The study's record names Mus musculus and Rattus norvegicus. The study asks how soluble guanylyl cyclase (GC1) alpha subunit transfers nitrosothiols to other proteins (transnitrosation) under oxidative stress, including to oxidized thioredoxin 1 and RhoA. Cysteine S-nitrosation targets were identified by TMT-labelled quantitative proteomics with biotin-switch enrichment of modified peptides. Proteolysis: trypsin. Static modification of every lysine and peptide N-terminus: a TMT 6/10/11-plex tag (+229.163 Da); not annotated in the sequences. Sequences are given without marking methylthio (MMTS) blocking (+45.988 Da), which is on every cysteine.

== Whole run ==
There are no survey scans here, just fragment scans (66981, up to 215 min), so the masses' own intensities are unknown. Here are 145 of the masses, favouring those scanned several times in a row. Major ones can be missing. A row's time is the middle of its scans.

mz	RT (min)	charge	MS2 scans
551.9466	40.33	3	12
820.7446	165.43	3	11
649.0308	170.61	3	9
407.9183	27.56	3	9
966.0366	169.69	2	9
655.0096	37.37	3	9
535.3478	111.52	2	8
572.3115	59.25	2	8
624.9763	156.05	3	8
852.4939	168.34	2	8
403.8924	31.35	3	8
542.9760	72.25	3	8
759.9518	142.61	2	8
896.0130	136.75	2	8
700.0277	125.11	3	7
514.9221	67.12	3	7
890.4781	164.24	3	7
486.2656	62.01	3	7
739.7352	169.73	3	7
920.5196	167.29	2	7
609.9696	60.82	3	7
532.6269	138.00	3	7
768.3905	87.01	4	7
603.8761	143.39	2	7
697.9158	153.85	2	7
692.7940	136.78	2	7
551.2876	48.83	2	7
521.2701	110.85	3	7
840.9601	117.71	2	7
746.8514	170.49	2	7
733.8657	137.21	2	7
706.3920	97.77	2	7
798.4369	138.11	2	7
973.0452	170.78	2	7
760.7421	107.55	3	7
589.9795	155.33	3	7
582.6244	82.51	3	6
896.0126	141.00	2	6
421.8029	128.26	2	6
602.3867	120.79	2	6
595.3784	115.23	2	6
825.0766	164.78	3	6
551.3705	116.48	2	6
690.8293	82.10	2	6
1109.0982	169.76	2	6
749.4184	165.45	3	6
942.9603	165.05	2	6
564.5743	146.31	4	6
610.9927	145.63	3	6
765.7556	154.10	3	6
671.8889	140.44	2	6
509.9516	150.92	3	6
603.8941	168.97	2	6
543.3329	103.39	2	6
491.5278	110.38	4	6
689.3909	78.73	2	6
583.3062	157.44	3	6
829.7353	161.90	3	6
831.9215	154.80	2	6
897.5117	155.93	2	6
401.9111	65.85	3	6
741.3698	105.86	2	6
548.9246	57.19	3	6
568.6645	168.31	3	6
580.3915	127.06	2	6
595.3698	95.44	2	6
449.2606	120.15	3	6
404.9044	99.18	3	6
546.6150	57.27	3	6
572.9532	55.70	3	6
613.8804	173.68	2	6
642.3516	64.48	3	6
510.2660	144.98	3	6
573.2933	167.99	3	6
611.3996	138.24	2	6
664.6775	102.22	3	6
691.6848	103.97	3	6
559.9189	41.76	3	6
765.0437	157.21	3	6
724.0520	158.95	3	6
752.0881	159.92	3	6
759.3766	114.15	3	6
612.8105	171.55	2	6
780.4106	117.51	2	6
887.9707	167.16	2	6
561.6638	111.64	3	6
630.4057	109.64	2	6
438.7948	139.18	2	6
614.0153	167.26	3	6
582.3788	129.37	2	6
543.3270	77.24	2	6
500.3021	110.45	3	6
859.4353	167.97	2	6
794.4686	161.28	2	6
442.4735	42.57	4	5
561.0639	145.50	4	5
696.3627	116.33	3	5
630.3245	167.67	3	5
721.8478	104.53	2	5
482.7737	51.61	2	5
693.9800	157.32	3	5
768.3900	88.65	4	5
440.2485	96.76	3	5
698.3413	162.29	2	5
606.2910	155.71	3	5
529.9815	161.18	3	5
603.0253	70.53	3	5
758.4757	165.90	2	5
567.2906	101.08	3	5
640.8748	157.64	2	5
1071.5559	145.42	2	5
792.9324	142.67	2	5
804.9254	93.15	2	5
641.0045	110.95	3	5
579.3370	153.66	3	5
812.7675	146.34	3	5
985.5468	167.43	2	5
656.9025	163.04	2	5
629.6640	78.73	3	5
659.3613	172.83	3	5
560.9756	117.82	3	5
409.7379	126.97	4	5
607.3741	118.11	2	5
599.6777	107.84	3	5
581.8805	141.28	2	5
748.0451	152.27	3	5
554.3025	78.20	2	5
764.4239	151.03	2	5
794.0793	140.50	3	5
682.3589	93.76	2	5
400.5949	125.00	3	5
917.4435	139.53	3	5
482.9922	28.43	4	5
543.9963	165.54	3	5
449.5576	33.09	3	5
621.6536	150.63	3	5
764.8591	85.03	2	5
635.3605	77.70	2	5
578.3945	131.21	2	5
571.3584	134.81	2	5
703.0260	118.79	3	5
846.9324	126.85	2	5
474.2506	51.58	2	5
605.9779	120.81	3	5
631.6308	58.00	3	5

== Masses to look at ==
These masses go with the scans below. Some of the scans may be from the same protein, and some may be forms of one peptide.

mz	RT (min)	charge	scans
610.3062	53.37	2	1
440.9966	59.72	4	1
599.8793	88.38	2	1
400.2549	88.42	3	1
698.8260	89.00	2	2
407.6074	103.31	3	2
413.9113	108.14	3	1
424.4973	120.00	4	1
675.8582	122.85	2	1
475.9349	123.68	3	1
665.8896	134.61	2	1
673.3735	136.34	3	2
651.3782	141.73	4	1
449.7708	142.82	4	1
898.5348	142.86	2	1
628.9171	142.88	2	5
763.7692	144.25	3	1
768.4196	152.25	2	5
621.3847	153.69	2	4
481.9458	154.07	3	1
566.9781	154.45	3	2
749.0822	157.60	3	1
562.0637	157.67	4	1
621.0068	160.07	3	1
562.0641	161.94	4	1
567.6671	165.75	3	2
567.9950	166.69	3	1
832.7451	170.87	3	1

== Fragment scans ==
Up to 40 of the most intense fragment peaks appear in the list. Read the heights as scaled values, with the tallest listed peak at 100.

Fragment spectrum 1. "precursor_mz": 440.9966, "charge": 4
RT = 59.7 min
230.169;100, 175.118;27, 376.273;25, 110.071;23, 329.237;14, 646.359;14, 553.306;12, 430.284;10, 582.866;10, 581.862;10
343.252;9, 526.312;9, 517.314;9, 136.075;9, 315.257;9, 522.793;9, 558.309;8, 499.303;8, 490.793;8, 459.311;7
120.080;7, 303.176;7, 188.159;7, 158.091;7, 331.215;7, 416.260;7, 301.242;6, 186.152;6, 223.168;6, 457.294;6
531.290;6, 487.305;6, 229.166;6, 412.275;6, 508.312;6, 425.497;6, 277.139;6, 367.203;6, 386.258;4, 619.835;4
Match: ISSEAHREVM(+15.99)K
How sure: 99%
Alternative assignments: none close
Source protein: Xaa-Pro dipeptidase (Pepd, Q5I0D7, Rattus norvegicus)
Fragment annotation: 230.17 cleaved tag, 376.27 y1, 110.07 imm(H), 646.36 b4, 430.28 b2, 343.25 b1, 526.31 y7-CH4SO²⁺, 517.31 b3, 315.26 a1, 522.79 y6²⁺, 558.31 y7²⁺, 499.30 b3-H2O, 490.79 y6-CH4SO²⁺, 459.31 y2-CH4SO, 303.18 y5³⁺, 412.28 b2-H2O, 367.20 y4-H2O²⁺, 619.84 b9²⁺

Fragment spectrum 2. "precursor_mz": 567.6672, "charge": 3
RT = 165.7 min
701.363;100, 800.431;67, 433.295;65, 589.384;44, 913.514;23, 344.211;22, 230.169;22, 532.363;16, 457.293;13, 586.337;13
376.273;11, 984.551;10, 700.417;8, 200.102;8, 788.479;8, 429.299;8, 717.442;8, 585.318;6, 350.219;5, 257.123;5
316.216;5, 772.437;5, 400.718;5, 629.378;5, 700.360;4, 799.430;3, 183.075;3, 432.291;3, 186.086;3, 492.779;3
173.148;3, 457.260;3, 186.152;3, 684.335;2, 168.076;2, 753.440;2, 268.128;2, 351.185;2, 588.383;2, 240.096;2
Match: NIEDVIAQGVGK
How sure: 99%
Alternative assignments: none close
Source protein: Large ribosomal subunit protein P2 (Rplp2, P02401, Rattus norvegicus)
Fragment annotation: 701.36 b4, 800.43 b5, 433.30 y2, 589.38 y4, 913.51 b6, 344.21 b1, 230.17 cleaved tag, 532.36 y3, 457.29 b2, 586.34 b3, 376.27 y1, 984.55 b7, 700.42 y5-NH3, 200.10 int(AQ), 788.48 y6, 429.30 a2, 717.44 y5, 257.12 int(AQG), 316.22 a1, 772.44 a5, 186.09 int(QG), 684.34 b4-NH3

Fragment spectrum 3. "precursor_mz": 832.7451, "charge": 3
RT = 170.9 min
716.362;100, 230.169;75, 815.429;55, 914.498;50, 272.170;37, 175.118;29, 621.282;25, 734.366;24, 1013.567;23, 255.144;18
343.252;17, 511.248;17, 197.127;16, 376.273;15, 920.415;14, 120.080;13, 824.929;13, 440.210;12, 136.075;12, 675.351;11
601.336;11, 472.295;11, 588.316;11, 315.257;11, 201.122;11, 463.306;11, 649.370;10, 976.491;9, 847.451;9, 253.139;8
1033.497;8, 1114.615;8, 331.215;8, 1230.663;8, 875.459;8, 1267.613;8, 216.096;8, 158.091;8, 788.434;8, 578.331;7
Match: IEEDVVVTDSGM(+15.99)ELLTCVPR
How sure: 99%
Alternative assignments: none close
Source protein: Xaa-Pro dipeptidase (Pepd, Q5I0D7, Rattus norvegicus)
Fragment annotation: 716.36 b4, 230.17 cleaved tag, 815.43 b5, 914.50 b6, 272.17 y2, 175.12 y1, 621.28 y5, 734.37 y6, 1013.57 b7, 255.14 y2-NH3, 343.25 b1, 197.13 int(VP), 601.34 b3, 472.30 b2, 315.26 a1, 201.12 int(VT), 976.49 y8, 847.45 y7, 1114.62 b8, 158.09 y1-NH3

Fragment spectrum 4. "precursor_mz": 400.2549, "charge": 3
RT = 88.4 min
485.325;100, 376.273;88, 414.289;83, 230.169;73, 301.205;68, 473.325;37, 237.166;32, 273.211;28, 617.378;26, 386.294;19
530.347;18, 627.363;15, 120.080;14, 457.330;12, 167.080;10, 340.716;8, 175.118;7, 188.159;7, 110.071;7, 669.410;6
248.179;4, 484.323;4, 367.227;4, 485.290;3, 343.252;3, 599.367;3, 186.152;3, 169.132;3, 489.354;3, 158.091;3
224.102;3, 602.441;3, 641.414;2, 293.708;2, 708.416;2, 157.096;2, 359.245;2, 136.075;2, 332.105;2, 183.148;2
Match: ALAPSGPK
How sure: 99%
Alternative assignments: none close
Source protein: Xaa-Pro dipeptidase (Pepd, Q5I0D7, Rattus norvegicus)
Fragment annotation: 485.33 b3, 376.27 y1, 414.29 b2, 230.17 cleaved tag, 301.21 b1, 473.33 y2, 237.17 y2²⁺, 273.21 a1, 617.38 y4, 386.29 a2, 530.35 y3, 457.33 a3, 669.41 b5, 599.37 y4-H2O, 641.41 a5, 708.42 b6-H2O, 359.25 y1-NH3

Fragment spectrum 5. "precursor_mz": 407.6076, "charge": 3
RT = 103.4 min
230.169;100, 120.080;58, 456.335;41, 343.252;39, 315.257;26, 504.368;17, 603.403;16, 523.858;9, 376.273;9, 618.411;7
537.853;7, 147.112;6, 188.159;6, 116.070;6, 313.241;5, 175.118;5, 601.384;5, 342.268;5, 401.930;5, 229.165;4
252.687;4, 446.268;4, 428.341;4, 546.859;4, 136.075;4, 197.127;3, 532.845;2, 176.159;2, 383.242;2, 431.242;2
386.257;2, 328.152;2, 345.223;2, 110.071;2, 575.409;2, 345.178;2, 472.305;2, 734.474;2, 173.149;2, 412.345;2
Match: no confident match

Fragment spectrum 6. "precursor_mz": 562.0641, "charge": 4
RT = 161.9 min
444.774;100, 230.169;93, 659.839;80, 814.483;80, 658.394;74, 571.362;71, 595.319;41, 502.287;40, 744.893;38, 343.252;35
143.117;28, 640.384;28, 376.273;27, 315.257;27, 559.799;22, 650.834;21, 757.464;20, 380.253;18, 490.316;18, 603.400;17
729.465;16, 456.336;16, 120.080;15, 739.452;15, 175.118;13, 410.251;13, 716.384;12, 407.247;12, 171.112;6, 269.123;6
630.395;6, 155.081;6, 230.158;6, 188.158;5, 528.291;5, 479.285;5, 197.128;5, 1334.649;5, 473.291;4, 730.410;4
Match: ILDSVGIEADDERLNK
How sure: 99%
Alternative assignments: none close
Source protein: Large ribosomal subunit protein P2 (Rplp2, P02401, Rattus norvegicus)
Fragment annotation: 444.77 y5²⁺, 230.17 cleaved tag, 659.84 y9²⁺, 814.48 b6, 658.39 b4, 571.36 b3, 595.32 y8²⁺, 502.29 y6²⁺, 744.89 y11²⁺, 343.25 b1, 143.12 int(GI-CO), 640.38 b4-H2O, 376.27 y1, 315.26 a1, 559.80 y7²⁺, 650.83 y9-H2O²⁺, 757.46 b5, 380.25 y4²⁺, 490.32 y2, 603.40 y3, 729.47 a5, 456.34 b2, 739.45 b5-H2O, 716.38 y10²⁺, 171.11 int(GI), 630.40 a4, 473.29 y2-NH3

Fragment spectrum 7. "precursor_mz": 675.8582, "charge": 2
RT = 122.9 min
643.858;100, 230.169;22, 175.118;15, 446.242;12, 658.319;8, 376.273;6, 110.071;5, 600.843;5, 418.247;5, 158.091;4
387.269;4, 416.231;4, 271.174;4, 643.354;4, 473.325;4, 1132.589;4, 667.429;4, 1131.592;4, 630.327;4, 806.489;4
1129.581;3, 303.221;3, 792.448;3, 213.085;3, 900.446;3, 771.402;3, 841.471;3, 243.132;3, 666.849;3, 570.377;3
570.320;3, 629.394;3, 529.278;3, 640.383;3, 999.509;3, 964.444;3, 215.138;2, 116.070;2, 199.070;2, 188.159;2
Match: TDM(+15.99)ELEVLR
How sure: 99%
Alternative assignments: none close
Source protein: Xaa-Pro dipeptidase (Pepd, Q5I0D7, Rattus norvegicus)
Fragment annotation: 643.86 parent-CH4SO²⁺, 230.17 cleaved tag, 175.12 y1, 446.24 b2, 658.32 b4-CH4SO, 418.25 a2, 158.09 y1-NH3, 387.27 y3, 271.17 y2-NH3, 303.22 a1, 900.45 b6-CH4SO, 771.40 b5-CH4SO, 841.47 y7-CH4SO, 666.85 parent-H2O²⁺, 629.39 y5, 529.28 b3-CH4SO, 999.51 b7-CH4SO, 964.44 b6

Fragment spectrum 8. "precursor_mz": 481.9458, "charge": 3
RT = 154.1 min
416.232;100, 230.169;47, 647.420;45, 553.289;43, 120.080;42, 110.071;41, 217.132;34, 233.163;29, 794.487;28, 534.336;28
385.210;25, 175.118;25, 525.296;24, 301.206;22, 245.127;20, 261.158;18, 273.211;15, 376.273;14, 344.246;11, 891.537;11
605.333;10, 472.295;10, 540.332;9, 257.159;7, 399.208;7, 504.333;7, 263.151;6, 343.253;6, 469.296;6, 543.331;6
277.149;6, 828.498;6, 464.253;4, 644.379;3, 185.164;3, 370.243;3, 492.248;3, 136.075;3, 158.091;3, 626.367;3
Match: ADHPFIFLVR
How sure: 98%
Alternative assignments: none close
Source protein: Serpin H1 (Serpinh1, P29457, Rattus norvegicus) (or a close relative)
Fragment annotation: 416.23 b2, 230.17 cleaved tag, 647.42 y5, 553.29 b3, 120.08 imm(F), 110.07 imm(H), 217.13 int(PF-CO), 233.16 int(FI-CO), 794.49 y6, 534.34 y4, 175.12 y1, 525.30 a3, 301.21 b1, 245.13 int(PF), 261.16 int(FI), 273.21 a1, 891.54 y7, 257.16 y2-NH3, 399.21 b5²⁺, 277.15 b3²⁺, 370.24 y3-NH3, 158.09 y1-NH3

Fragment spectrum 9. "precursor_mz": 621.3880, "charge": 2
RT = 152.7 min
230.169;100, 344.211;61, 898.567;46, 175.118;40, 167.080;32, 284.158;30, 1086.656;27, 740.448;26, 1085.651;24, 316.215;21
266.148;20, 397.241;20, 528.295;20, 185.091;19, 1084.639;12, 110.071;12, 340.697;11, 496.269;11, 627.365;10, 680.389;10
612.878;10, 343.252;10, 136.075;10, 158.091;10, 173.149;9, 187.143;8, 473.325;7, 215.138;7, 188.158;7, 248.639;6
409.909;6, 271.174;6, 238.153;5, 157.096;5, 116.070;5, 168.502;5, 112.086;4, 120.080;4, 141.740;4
Match: NPSVLLTLR
How sure: 98%
Alternative assignments: none close
Source protein: Xaa-Pro dipeptidase (Pepd, Q5I0D7, Rattus norvegicus)
Fragment annotation: 230.17 cleaved tag, 344.21 b1, 898.57 y8, 175.12 y1, 284.16 int(PSV), 740.45 b5, 316.22 a1, 266.15 int(PSV-H2O), 397.24 int(PSVL), 528.30 b3, 627.37 b4, 612.88 parent-NH3²⁺, 158.09 y1-NH3, 271.17 y2-NH3, 112.09 imm(R-NH3)

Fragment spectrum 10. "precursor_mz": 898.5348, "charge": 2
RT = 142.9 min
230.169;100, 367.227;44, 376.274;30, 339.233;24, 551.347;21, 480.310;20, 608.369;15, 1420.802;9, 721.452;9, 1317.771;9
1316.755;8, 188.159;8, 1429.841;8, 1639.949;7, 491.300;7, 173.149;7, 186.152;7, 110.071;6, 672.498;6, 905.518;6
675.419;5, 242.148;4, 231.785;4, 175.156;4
Match: HLAGLGLTEAIDK
How sure: 99%
Alternative assignments: none close
Source protein: Serpin H1 (Serpinh1, P29457, Rattus norvegicus)
Fragment annotation: 230.17 cleaved tag, 367.23 b1, 376.27 y1, 339.23 a1, 551.35 b3, 480.31 b2, 608.37 b4, 1420.80 b12, 721.45 b5, 1316.76 y11, 1429.84 y12, 491.30 y2, 110.07 imm(H), 905.52 y6, 675.42 y4, 242.15 int(LAG)

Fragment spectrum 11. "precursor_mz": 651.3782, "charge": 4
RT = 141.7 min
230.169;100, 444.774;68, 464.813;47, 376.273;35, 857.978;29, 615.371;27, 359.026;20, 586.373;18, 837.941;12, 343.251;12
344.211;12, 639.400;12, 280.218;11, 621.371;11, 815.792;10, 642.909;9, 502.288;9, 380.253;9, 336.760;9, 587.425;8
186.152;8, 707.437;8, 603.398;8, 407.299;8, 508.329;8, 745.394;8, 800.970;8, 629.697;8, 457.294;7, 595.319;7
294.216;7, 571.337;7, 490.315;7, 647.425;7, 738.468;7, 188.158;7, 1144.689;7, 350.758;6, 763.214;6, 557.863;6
Compared with scan 6, this peptide measures about 357.26 Da heavier. Recurring here: scan 6's y1, y2, y3, y4²⁺, y5²⁺, y6²⁺ and y8²⁺.
Match: KILDSVGIEADDERLNK
How sure: 99%
Alternative assignments: none close
Source protein: Large ribosomal subunit protein P2 (Rplp2, P02401, Rattus norvegicus)
Fragment annotation: 230.17 cleaved tag, 444.77 y5²⁺, 464.81 b4²⁺, 376.27 y1, 857.98 b12²⁺, 586.37 b7²⁺, 837.94 y13²⁺, 642.91 b8²⁺, 502.29 y6²⁺, 380.25 y4²⁺, 587.43 b1, 707.44 b9²⁺, 603.40 y3, 407.30 b3²⁺, 508.33 b5²⁺, 595.32 y8²⁺, 294.22 b1²⁺, 490.32 y2, 350.76 b2²⁺, 557.86 b6²⁺

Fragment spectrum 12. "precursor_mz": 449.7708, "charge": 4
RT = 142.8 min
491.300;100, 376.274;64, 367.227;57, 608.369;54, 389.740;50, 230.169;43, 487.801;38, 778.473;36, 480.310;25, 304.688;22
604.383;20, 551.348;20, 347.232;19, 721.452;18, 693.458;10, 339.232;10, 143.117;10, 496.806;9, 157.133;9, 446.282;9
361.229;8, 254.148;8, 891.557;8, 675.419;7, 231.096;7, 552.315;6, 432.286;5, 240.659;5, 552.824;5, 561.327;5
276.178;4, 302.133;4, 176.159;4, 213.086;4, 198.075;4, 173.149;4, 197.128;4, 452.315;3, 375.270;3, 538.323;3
Same neutral mass as scan 10, in a different charge state and at about the same time. Recurring here: scan 10's b1, b2, b3, b4, b5, y1, y2 and y4.
Match: HLAGLGLTEAIDK
How sure: 99%
Alternative assignments: none close
Source protein: Serpin H1 (Serpinh1, P29457, Rattus norvegicus)
Fragment annotation: 491.30 y2, 376.27 y1, 367.23 b1, 608.37 b4, 389.74 b6²⁺, 230.17 cleaved tag, 487.80 b8-H2O²⁺, 778.47 b6, 480.31 b2, 304.69 b4²⁺, 604.38 y3, 551.35 b3, 721.45 b5, 693.46 a5, 339.23 a1, 496.81 b8²⁺, 446.28 b7²⁺, 361.23 b5²⁺, 891.56 b7, 675.42 y4, 231.10 int(TE), 240.66 b2²⁺, 561.33 b9²⁺, 276.18 b3²⁺, 302.13 int(TEA), 213.09 int(TE-H2O), 452.32 a2

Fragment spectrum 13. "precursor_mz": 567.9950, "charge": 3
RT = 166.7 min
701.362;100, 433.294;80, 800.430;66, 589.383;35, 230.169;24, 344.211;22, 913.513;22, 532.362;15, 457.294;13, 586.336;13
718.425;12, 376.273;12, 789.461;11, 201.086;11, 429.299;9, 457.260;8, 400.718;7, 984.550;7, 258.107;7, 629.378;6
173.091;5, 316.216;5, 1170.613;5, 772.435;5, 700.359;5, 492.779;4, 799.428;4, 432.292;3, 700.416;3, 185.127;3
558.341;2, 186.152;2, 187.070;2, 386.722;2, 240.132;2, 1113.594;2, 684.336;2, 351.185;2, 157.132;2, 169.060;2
Relative to scan 2, this peptide measures about 0.98 Da heavier. Shared peaks include scan 2's b4, b5, b6, b7, y1, y2, y3 and y4. Moved by the same mass: scan 2's y5 to 718.43, y6 to 789.46.
Match: NIEDVIAQ(+0.98)GVGK
How sure: 99%
Alternative assignments: none close
Source protein: Large ribosomal subunit protein P2 (Rplp2, P02401, Rattus norvegicus)
Fragment annotation: 701.36 b4, 433.29 y2, 800.43 b5, 589.38 y4, 230.17 cleaved tag, 344.21 b1, 913.51 b6, 532.36 y3, 457.29 b2, 586.34 b3, 718.43 y5, 376.27 y1, 789.46 y6, 201.09 int(AQ(+0.98)), 429.30 a2, 984.55 b7, 258.11 int(AQ(+0.98)G), 173.09 int(AQ(+0.98)-CO), 316.22 a1, 1170.61 b9, 772.44 y6-NH3, 185.13 int(IA), 558.34 a3, 187.07 int(Q(+0.98)G), 386.72 y6-NH3²⁺, 1113.59 b8, 684.34 b4-NH3, 157.13 int(IA-CO)

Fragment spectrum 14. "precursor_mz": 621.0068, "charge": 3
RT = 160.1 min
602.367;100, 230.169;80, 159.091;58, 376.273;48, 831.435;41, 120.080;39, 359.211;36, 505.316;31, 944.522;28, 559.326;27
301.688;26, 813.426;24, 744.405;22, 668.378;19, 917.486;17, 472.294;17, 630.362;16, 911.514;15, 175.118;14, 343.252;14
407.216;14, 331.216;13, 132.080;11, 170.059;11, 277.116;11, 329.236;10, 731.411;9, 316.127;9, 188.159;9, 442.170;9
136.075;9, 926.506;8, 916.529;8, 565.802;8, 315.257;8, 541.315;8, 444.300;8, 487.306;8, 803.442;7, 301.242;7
Match: EISANSIWEPEK
How sure: 99%
Alternative assignments: none close
Source protein: Complement C1s subcomponent (C1s, Q6P6T1, Rattus norvegicus)
Fragment annotation: 602.37 y3, 230.17 cleaved tag, 159.09 imm(W), 376.27 y1, 831.44 b6, 359.21 b1, 505.32 y2, 944.52 b7, 559.33 b3, 301.69 y3²⁺, 813.43 b6-H2O, 744.41 b5, 917.49 y5, 472.29 b2, 630.36 b4, 331.22 a1, 731.41 y4, 316.13 int(WE), 926.51 b7-H2O, 916.53 a7, 541.32 b3-H2O, 444.30 a2, 487.31 y2-H2O, 803.44 a6

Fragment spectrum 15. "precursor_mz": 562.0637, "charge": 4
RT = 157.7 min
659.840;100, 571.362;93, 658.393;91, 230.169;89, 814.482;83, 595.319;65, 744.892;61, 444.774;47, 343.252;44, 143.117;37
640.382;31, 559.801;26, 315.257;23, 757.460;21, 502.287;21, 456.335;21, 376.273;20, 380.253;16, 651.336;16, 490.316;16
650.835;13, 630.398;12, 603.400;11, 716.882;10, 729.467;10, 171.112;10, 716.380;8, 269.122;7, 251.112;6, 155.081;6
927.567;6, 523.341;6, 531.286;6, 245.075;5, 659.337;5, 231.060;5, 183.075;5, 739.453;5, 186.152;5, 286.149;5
The same precursor as scan 6, but 4 min earlier. The peaks in common include scan 6's y4²⁺, y5²⁺, y6²⁺, y7²⁺, y8²⁺, y9²⁺, y10²⁺ and y11²⁺.
Match: ILDSVGIEADDERLNK
How sure: 99%
Alternative assignments: none close
Source protein: Large ribosomal subunit protein P2 (Rplp2, P02401, Rattus norvegicus)
Fragment annotation: 659.84 y9²⁺, 571.36 b3, 658.39 b4, 230.17 cleaved tag, 814.48 b6, 595.32 y8²⁺, 744.89 y11²⁺, 444.77 y5²⁺, 343.25 b1, 143.12 int(GI-CO), 640.38 b4-H2O, 559.80 y7²⁺, 315.26 a1, 757.46 b5, 502.29 y6²⁺, 456.34 b2, 376.27 y1, 380.25 y4²⁺, 651.34 y9-H2O²⁺ iso1, 490.32 y2, 650.84 y9-H2O²⁺, 630.40 a4, 603.40 y3, 716.88 y10²⁺ iso1, 729.47 a5, 171.11 int(GI), 716.38 y10²⁺, 927.57 b7, 245.08 int(DE), 231.06 int(DD), 739.45 b5-H2O, 286.15 int(ER)

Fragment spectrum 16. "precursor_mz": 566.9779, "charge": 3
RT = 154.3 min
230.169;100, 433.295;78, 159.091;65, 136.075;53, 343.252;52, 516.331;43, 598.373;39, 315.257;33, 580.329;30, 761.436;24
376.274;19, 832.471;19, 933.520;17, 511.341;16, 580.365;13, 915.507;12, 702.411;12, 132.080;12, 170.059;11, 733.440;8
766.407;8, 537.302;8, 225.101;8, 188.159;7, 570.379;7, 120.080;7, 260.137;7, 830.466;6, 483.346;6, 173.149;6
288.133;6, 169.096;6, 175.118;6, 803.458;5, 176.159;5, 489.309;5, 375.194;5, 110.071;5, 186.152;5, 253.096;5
Match: LPASYATWM(+15.99)GK
How sure: 99%
Alternative assignments: none close
Source protein: Xaa-Pro dipeptidase (Pepd, Q5I0D7, Rattus norvegicus)
Fragment annotation: 230.17 cleaved tag, 433.30 y2, 159.09 imm(W), 136.08 imm(Y), 343.25 b1, 516.33 y3-CH4SO, 598.37 b4, 315.26 a1, 580.33 y3, 761.44 b5, 376.27 y1, 832.47 b6, 933.52 b7, 511.34 b3, 580.37 b4-H2O, 915.51 b7-H2O, 702.41 y4-CH4SO, 733.44 a5, 766.41 y4, 570.38 a4, 260.14 int(TW-CO), 483.35 a3, 288.13 int(TW), 169.10 int(PA), 803.46 y5-CH4SO, 375.19 y4-NH3²⁺

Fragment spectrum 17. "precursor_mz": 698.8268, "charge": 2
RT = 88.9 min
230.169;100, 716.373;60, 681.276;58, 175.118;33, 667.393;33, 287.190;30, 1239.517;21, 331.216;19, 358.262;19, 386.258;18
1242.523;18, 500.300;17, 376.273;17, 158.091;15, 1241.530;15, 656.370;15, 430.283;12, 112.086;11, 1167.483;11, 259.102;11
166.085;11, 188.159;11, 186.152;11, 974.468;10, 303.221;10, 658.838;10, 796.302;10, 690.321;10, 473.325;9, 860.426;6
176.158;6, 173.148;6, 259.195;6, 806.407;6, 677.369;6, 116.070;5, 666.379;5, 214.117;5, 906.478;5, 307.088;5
Match: GVNTDSGNVCR
How sure: 99%
Alternative assignments: none close
Source protein: Xaa-Pro dipeptidase (Pepd, Q5I0D7, Rattus norvegicus)
Fragment annotation: 230.17 cleaved tag, 716.37 b5, 681.28 y6, 175.12 y1, 287.19 b1, 358.26 a2, 386.26 b2, 500.30 b3, 158.09 y1-NH3, 112.09 imm(R-NH3), 259.10 int(SGN), 974.47 b8, 796.30 y7, 860.43 b7, 259.20 a1, 214.12 int(VN), 307.09 y2-NH3

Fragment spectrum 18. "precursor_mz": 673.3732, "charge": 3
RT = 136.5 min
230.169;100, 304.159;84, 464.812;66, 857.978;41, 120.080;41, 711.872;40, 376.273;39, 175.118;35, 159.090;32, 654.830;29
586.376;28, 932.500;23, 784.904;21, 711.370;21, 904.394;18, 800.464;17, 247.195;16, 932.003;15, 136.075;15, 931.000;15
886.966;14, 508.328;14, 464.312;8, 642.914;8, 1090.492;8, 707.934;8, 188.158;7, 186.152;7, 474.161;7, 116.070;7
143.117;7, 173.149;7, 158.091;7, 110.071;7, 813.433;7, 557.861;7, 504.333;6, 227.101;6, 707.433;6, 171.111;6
Against scan 11, this peptide measures about 584.39 Da lighter. The peaks in common include scan 11's b4²⁺, b5²⁺, b6²⁺, b7²⁺, b8²⁺, b9²⁺ and b12²⁺.
Match: KILDSVGIEADDER
How sure: 99%
Alternative assignments: none close
Source protein: Large ribosomal subunit protein P2 (Rplp2, P02401, Rattus norvegicus)
Fragment annotation: 230.17 cleaved tag, 304.16 y2, 464.81 b4²⁺, 857.98 b12²⁺, 175.12 y1, 586.38 b7²⁺, 904.39 y8, 800.46 b11²⁺, 508.33 b5²⁺, 642.91 b8²⁺, 1090.49 y10, 707.93 b9²⁺ iso1, 158.09 y1-NH3, 557.86 b6²⁺, 707.43 b9²⁺

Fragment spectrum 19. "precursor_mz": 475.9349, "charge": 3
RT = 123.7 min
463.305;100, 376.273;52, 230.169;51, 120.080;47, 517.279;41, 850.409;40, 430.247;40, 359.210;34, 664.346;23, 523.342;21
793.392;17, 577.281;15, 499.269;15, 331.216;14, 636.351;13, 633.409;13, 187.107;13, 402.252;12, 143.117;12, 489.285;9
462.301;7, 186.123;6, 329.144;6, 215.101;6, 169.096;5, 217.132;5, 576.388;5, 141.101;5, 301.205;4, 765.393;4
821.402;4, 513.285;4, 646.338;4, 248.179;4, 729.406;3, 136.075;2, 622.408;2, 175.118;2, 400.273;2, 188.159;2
Match: EASFEGISK
How sure: 99%
Alternative assignments: none close
Source protein: Xaa-Pro dipeptidase (Pepd, Q5I0D7, Rattus norvegicus)
Fragment annotation: 463.31 y2, 376.27 y1, 230.17 cleaved tag, 120.08 imm(F), 517.28 b3, 850.41 b6, 430.25 b2, 359.21 b1, 664.35 b4, 793.39 b5, 499.27 b3-H2O, 331.22 a1, 636.35 a4, 633.41 y4, 402.25 a2, 489.29 a3, 576.39 y3, 765.39 a5, 646.34 b4-H2O

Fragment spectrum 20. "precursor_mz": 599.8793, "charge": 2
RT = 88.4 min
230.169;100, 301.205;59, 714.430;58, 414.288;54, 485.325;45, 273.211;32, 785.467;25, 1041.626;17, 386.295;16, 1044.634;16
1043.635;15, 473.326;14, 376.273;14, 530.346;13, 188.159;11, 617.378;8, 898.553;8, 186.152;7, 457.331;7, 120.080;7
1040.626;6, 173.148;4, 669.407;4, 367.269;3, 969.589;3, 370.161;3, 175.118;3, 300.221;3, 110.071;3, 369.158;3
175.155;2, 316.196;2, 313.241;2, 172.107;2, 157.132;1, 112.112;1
Same neutral mass as scan 4, at another charge and at about the same time. The peaks in common include that scan's b1, b2, b3, b5, y1, y2, y3 and y4.
Match: ALAPSGPK
How sure: 99%
Alternative assignments: none close
Source protein: Xaa-Pro dipeptidase (Pepd, Q5I0D7, Rattus norvegicus)
Fragment annotation: 230.17 cleaved tag, 301.21 b1, 714.43 y5, 414.29 b2, 485.33 b3, 273.21 a1, 785.47 y6, 386.30 a2, 473.33 y2, 376.27 y1, 530.35 y3, 617.38 y4, 898.55 y7, 457.33 a3, 669.41 b5

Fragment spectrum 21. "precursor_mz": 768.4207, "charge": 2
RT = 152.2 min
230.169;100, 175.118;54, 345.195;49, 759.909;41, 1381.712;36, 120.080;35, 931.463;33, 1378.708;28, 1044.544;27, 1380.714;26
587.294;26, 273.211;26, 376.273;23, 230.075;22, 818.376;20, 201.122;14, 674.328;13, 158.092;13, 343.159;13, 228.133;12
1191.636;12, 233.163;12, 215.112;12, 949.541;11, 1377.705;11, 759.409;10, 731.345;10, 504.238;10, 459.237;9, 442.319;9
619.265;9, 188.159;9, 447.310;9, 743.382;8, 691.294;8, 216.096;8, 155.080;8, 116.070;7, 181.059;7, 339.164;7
Match: DNQSGSLLFIGR
How sure: 99%
Alternative assignments: none close
Source protein: Serpin H1 (Serpinh1, P29457, Rattus norvegicus)
Fragment annotation: 230.17 cleaved tag, 175.12 y1, 345.20 b1, 759.91 parent-NH3²⁺, 120.08 imm(F), 931.46 b7, 1044.54 b8, 587.29 b3, 818.38 b6, 201.12 int(SL), 674.33 b4, 158.09 y1-NH3, 215.11 y2-NH3, 949.54 y9, 759.41 parent-H2O²⁺, 731.35 b5, 459.24 b2, 216.10 int(QS)

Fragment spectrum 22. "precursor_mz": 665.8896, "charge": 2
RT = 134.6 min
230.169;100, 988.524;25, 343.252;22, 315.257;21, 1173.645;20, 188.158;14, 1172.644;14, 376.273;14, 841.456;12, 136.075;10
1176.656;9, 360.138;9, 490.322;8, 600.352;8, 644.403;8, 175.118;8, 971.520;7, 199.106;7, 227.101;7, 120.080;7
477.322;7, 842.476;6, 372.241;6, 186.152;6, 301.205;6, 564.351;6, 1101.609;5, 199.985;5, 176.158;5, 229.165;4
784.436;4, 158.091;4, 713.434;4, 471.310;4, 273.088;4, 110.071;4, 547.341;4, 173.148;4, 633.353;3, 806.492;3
Match: IFGGYSTK
How sure: 99%
Alternative assignments: none close
Source protein: Complement C1s subcomponent (C1s, Q6P6T1, Rattus norvegicus)
Fragment annotation: 230.17 cleaved tag, 988.52 y7, 343.25 b1, 315.26 a1, 376.27 y1, 841.46 y6, 136.08 imm(Y), 490.32 b2, 120.08 imm(F), 477.32 y2, 564.35 y3, 784.44 y5, 547.34 b3

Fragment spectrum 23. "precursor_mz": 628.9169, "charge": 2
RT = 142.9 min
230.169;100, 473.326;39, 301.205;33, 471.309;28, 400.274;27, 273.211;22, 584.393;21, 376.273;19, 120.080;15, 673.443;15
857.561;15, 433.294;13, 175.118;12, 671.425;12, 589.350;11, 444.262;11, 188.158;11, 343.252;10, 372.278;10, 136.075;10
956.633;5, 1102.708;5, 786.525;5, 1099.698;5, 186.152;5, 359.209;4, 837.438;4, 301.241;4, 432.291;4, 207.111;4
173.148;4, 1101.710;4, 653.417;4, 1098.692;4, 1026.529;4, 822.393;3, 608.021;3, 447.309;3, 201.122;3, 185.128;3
Match: AVAISLPK
How sure: 99%
Alternative assignments: none close
Source protein: Serpin H1 (Serpinh1, P29457, Rattus norvegicus)
Fragment annotation: 230.17 cleaved tag, 473.33 y2, 301.21 b1, 471.31 b3, 400.27 b2, 273.21 a1, 584.39 b4, 376.27 y1, 673.44 y4, 857.56 y6, 671.43 b5, 372.28 a2, 956.63 y7, 786.53 y5, 653.42 b5-H2O, 201.12 int(IS), 185.13 int(AI)

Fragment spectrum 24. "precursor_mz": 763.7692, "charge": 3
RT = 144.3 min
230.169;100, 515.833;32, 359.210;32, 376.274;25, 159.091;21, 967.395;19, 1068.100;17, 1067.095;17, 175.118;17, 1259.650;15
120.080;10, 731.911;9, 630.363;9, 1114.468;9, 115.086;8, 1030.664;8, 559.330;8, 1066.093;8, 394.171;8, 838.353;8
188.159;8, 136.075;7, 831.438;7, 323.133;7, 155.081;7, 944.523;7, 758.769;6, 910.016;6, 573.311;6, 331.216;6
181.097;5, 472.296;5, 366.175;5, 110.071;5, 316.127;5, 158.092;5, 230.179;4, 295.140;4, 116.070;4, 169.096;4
Compared with scan 14, the neutral mass is about 428.29 Da heavier. Recurring here: that scan's b1, b2, b3, b4, b6, b7 and y1. Moved by the same mass, divided by the ion's charge: that scan's y3 to 1030.66 (y5 here), y3²⁺ to 515.83 (y5²⁺ here).
Match: EISANSIWEPEKAK
How sure: 99%
Alternative assignments: none close
Source protein: Complement C1s subcomponent (C1s, Q6P6T1, Rattus norvegicus)
Fragment annotation: 230.17 cleaved tag, 515.83 y5²⁺, 359.21 b1, 376.27 y1, 159.09 imm(W), 1259.65 b9, 630.36 b4, 1030.66 y5, 559.33 b3, 831.44 b6, 944.52 b7, 331.22 a1, 472.30 b2

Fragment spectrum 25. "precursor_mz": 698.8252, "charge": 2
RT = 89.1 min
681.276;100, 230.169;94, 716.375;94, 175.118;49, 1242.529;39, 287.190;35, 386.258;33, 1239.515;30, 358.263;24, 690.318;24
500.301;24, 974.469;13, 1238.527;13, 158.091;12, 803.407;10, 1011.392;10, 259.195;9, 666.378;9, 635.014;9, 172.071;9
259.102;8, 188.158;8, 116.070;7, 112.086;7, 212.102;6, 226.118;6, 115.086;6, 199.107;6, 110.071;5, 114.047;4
The same precursor as scan 17 and at about the same time. Shared peaks include that scan's b1, b2, b3, b5, b8, y1 and y6.
Match: GVNTDSGNVCR
How sure: 99%
Alternative assignments: none close
Source protein: Xaa-Pro dipeptidase (Pepd, Q5I0D7, Rattus norvegicus)
Fragment annotation: 681.28 y6, 230.17 cleaved tag, 716.38 b5, 175.12 y1, 287.19 b1, 386.26 b2, 358.26 a2, 690.32 parent-NH3²⁺, 500.30 b3, 974.47 b8, 158.09 y1-NH3, 803.41 b6, 1011.39 y9, 259.20 a1, 172.07 int(GN), 259.10 int(SGN), 112.09 imm(R-NH3)

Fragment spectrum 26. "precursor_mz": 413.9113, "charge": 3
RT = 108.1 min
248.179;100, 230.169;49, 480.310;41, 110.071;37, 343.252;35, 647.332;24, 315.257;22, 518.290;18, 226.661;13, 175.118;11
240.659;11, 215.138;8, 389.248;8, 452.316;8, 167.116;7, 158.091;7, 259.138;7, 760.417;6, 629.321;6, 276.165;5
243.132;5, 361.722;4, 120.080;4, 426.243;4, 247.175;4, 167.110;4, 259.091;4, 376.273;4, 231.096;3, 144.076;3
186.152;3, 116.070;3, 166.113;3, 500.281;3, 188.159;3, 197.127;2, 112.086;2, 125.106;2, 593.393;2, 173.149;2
Match: IHLEELTR
How sure: 99%
Alternative assignments: none close
Source protein: Xaa-Pro dipeptidase (Pepd, Q5I0D7, Rattus norvegicus)
Fragment annotation: 230.17 cleaved tag, 480.31 b2, 110.07 imm(H), 343.25 b1, 647.33 y5, 315.26 a1, 518.29 y4, 175.12 y1, 240.66 b2²⁺, 215.14 int(LT), 389.25 y3, 452.32 a2, 158.09 y1-NH3, 259.14 y2-NH3, 760.42 y6, 629.32 y5-H2O, 276.17 y2, 243.13 int(LE), 361.72 b4²⁺, 426.24 b5²⁺, 259.09 int(EE), 231.10 int(EE-CO), 500.28 y4-H2O, 197.13 int(LT-H2O), 112.09 imm(R-NH3), 593.39 b3

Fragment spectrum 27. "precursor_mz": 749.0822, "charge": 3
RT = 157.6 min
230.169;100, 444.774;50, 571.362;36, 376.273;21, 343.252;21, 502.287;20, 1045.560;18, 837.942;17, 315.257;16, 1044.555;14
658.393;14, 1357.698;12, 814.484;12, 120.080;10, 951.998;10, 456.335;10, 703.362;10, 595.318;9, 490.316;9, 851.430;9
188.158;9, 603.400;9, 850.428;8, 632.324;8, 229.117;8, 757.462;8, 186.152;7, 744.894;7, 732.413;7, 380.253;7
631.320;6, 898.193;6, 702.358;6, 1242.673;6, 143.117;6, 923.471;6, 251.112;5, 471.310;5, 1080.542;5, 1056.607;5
Same neutral mass as scan 15, at another charge and at about the same time. The peaks in common include that scan's y1, y2, y3, y4²⁺, y5²⁺, y6²⁺, y8²⁺ and y11²⁺.
Match: ILDSVGIEADDERLNK
How sure: 99%
Alternative assignments: none close
Source protein: Large ribosomal subunit protein P2 (Rplp2, P02401, Rattus norvegicus)
Fragment annotation: 230.17 cleaved tag, 444.77 y5²⁺, 571.36 b3, 376.27 y1, 343.25 b1, 502.29 y6²⁺, 837.94 y13²⁺, 315.26 a1, 658.39 b4, 1357.70 b11, 814.48 b6, 952.00 y15²⁺, 456.34 b2, 595.32 y8²⁺, 490.32 y2, 603.40 y3, 229.12 int(LD), 757.46 b5, 744.89 y11²⁺, 380.25 y4²⁺, 1242.67 b10, 1056.61 b8

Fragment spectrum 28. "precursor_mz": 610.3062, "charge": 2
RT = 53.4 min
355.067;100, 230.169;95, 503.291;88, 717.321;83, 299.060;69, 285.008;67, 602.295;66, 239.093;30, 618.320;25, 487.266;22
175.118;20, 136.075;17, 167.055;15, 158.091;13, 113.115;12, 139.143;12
Match: QEDDLNTR
How sure: 98%
Alternative assignments: none close
Source protein: Complement C1s subcomponent (C1s, Q6P6T1, Rattus norvegicus)
Fragment annotation: 230.17 cleaved tag, 503.29 y4, 717.32 b4, 602.30 b3, 618.32 y5, 487.27 b2, 175.12 y1, 158.09 y1-NH3

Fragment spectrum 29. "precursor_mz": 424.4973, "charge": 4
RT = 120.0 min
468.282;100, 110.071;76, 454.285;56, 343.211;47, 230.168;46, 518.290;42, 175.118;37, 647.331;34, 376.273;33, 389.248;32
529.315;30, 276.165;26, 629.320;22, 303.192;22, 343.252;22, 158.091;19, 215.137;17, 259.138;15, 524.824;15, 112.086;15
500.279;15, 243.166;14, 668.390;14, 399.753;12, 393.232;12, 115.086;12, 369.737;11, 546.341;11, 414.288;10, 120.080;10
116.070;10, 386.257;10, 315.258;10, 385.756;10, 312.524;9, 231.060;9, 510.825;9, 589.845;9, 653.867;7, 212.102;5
Relative to scan 26, the neutral mass is about 455.25 Da heavier. The peaks in common include that scan's b1, y1, y2, y3, y4 and y5. Shifted by that mass, divided by the ion's charge: that scan's b2²⁺ to 468.28 (b6²⁺ here), b5²⁺ to 653.87 (b9²⁺ here).
Match: LADRIHLEELTR
How sure: 99%
Alternative assignments: none close
Source protein: Xaa-Pro dipeptidase (Pepd, Q5I0D7, Rattus norvegicus)
Fragment annotation: 468.28 b6²⁺, 110.07 imm(H), 343.21 b4²⁺, 230.17 cleaved tag, 518.29 y4, 175.12 y1, 647.33 y5, 389.25 y3, 529.32 b3, 276.17 y2, 629.32 y5-H2O, 343.25 b1, 158.09 y1-NH3, 215.14 int(LT), 259.14 y2-NH3, 524.82 b7²⁺, 112.09 imm(R-NH3), 500.28 y4-H2O, 668.39 b4-NH3, 399.75 b5²⁺, 393.23 b8³⁺, 414.29 b2, 315.26 a1, 312.52 b6³⁺, 653.87 b9²⁺

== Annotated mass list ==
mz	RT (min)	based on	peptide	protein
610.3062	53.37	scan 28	QEDDLNTR	C1s
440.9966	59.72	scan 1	ISSEAHREVM(+15.99)K	Pepd
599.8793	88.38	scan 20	ALAPSGPK	Pepd
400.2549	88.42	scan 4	ALAPSGPK	Pepd
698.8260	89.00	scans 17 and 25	GVNTDSGNVCR	Pepd
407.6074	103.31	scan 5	not assigned	-
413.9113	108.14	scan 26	IHLEELTR	Pepd
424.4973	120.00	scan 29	LADRIHLEELTR	Pepd
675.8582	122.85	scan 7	TDM(+15.99)ELEVLR	Pepd
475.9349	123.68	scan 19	EASFEGISK	Pepd
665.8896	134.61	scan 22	IFGGYSTK	C1s
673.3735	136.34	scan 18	KILDSVGIEADDER	Rplp2
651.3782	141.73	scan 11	KILDSVGIEADDERLNK	Rplp2
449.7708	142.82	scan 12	HLAGLGLTEAIDK	Serpinh1
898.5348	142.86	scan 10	HLAGLGLTEAIDK	Serpinh1
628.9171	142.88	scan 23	AVAISLPK	Serpinh1
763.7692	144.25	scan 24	EISANSIWEPEKAK	C1s
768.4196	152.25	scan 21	DNQSGSLLFIGR	Serpinh1
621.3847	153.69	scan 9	NPSVLLTLR	Pepd
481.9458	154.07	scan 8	ADHPFIFLVR	Serpinh1 (or a close relative)
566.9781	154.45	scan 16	LPASYATWM(+15.99)GK	Pepd
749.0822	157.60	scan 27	ILDSVGIEADDERLNK	Rplp2
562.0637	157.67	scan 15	ILDSVGIEADDERLNK	Rplp2
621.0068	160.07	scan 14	EISANSIWEPEK	C1s
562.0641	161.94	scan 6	ILDSVGIEADDERLNK	Rplp2
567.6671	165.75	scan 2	NIEDVIAQGVGK	Rplp2
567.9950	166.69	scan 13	NIEDVIAQ(+0.98)GVGK	Rplp2
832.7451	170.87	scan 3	IEEDVVVTDSGM(+15.99)ELLTCVPR	Pepd

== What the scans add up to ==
- Scans 1, 3, 4, 7, 9, 16, 17, 19, 20, 25, 26 and 29: 10 peptides of Xaa-Pro dipeptidase (Pepd, Q5I0D7, Rattus norvegicus). These scans cover residues 100-110, 140-168, 188-196, 201-211, 332-343, 451-470 and 485-492 of its 492 residues.
- Scans 2, 6, 11, 13, 15, 18 and 27: 4 peptides of Large ribosomal subunit protein P2 (Rplp2, P02401, Rattus norvegicus). These scans cover residues 25-41 and 50-61 of its 115 residues.
- Scans 8, 10, 12, 21 and 23: 4 peptides of Serpin H1 (Serpinh1, P29457, Rattus norvegicus). These scans cover residues 300-307, 319-331 and 383-404 of its 417 residues. 1 of the peptides could also come from a close relative.
- Scans 14, 22, 24 and 28: 4 peptides of Complement C1s subcomponent (C1s, Q6P6T1, Rattus norvegicus). These scans cover residues 297-310, 438-445 and 516-523 of its 688 residues.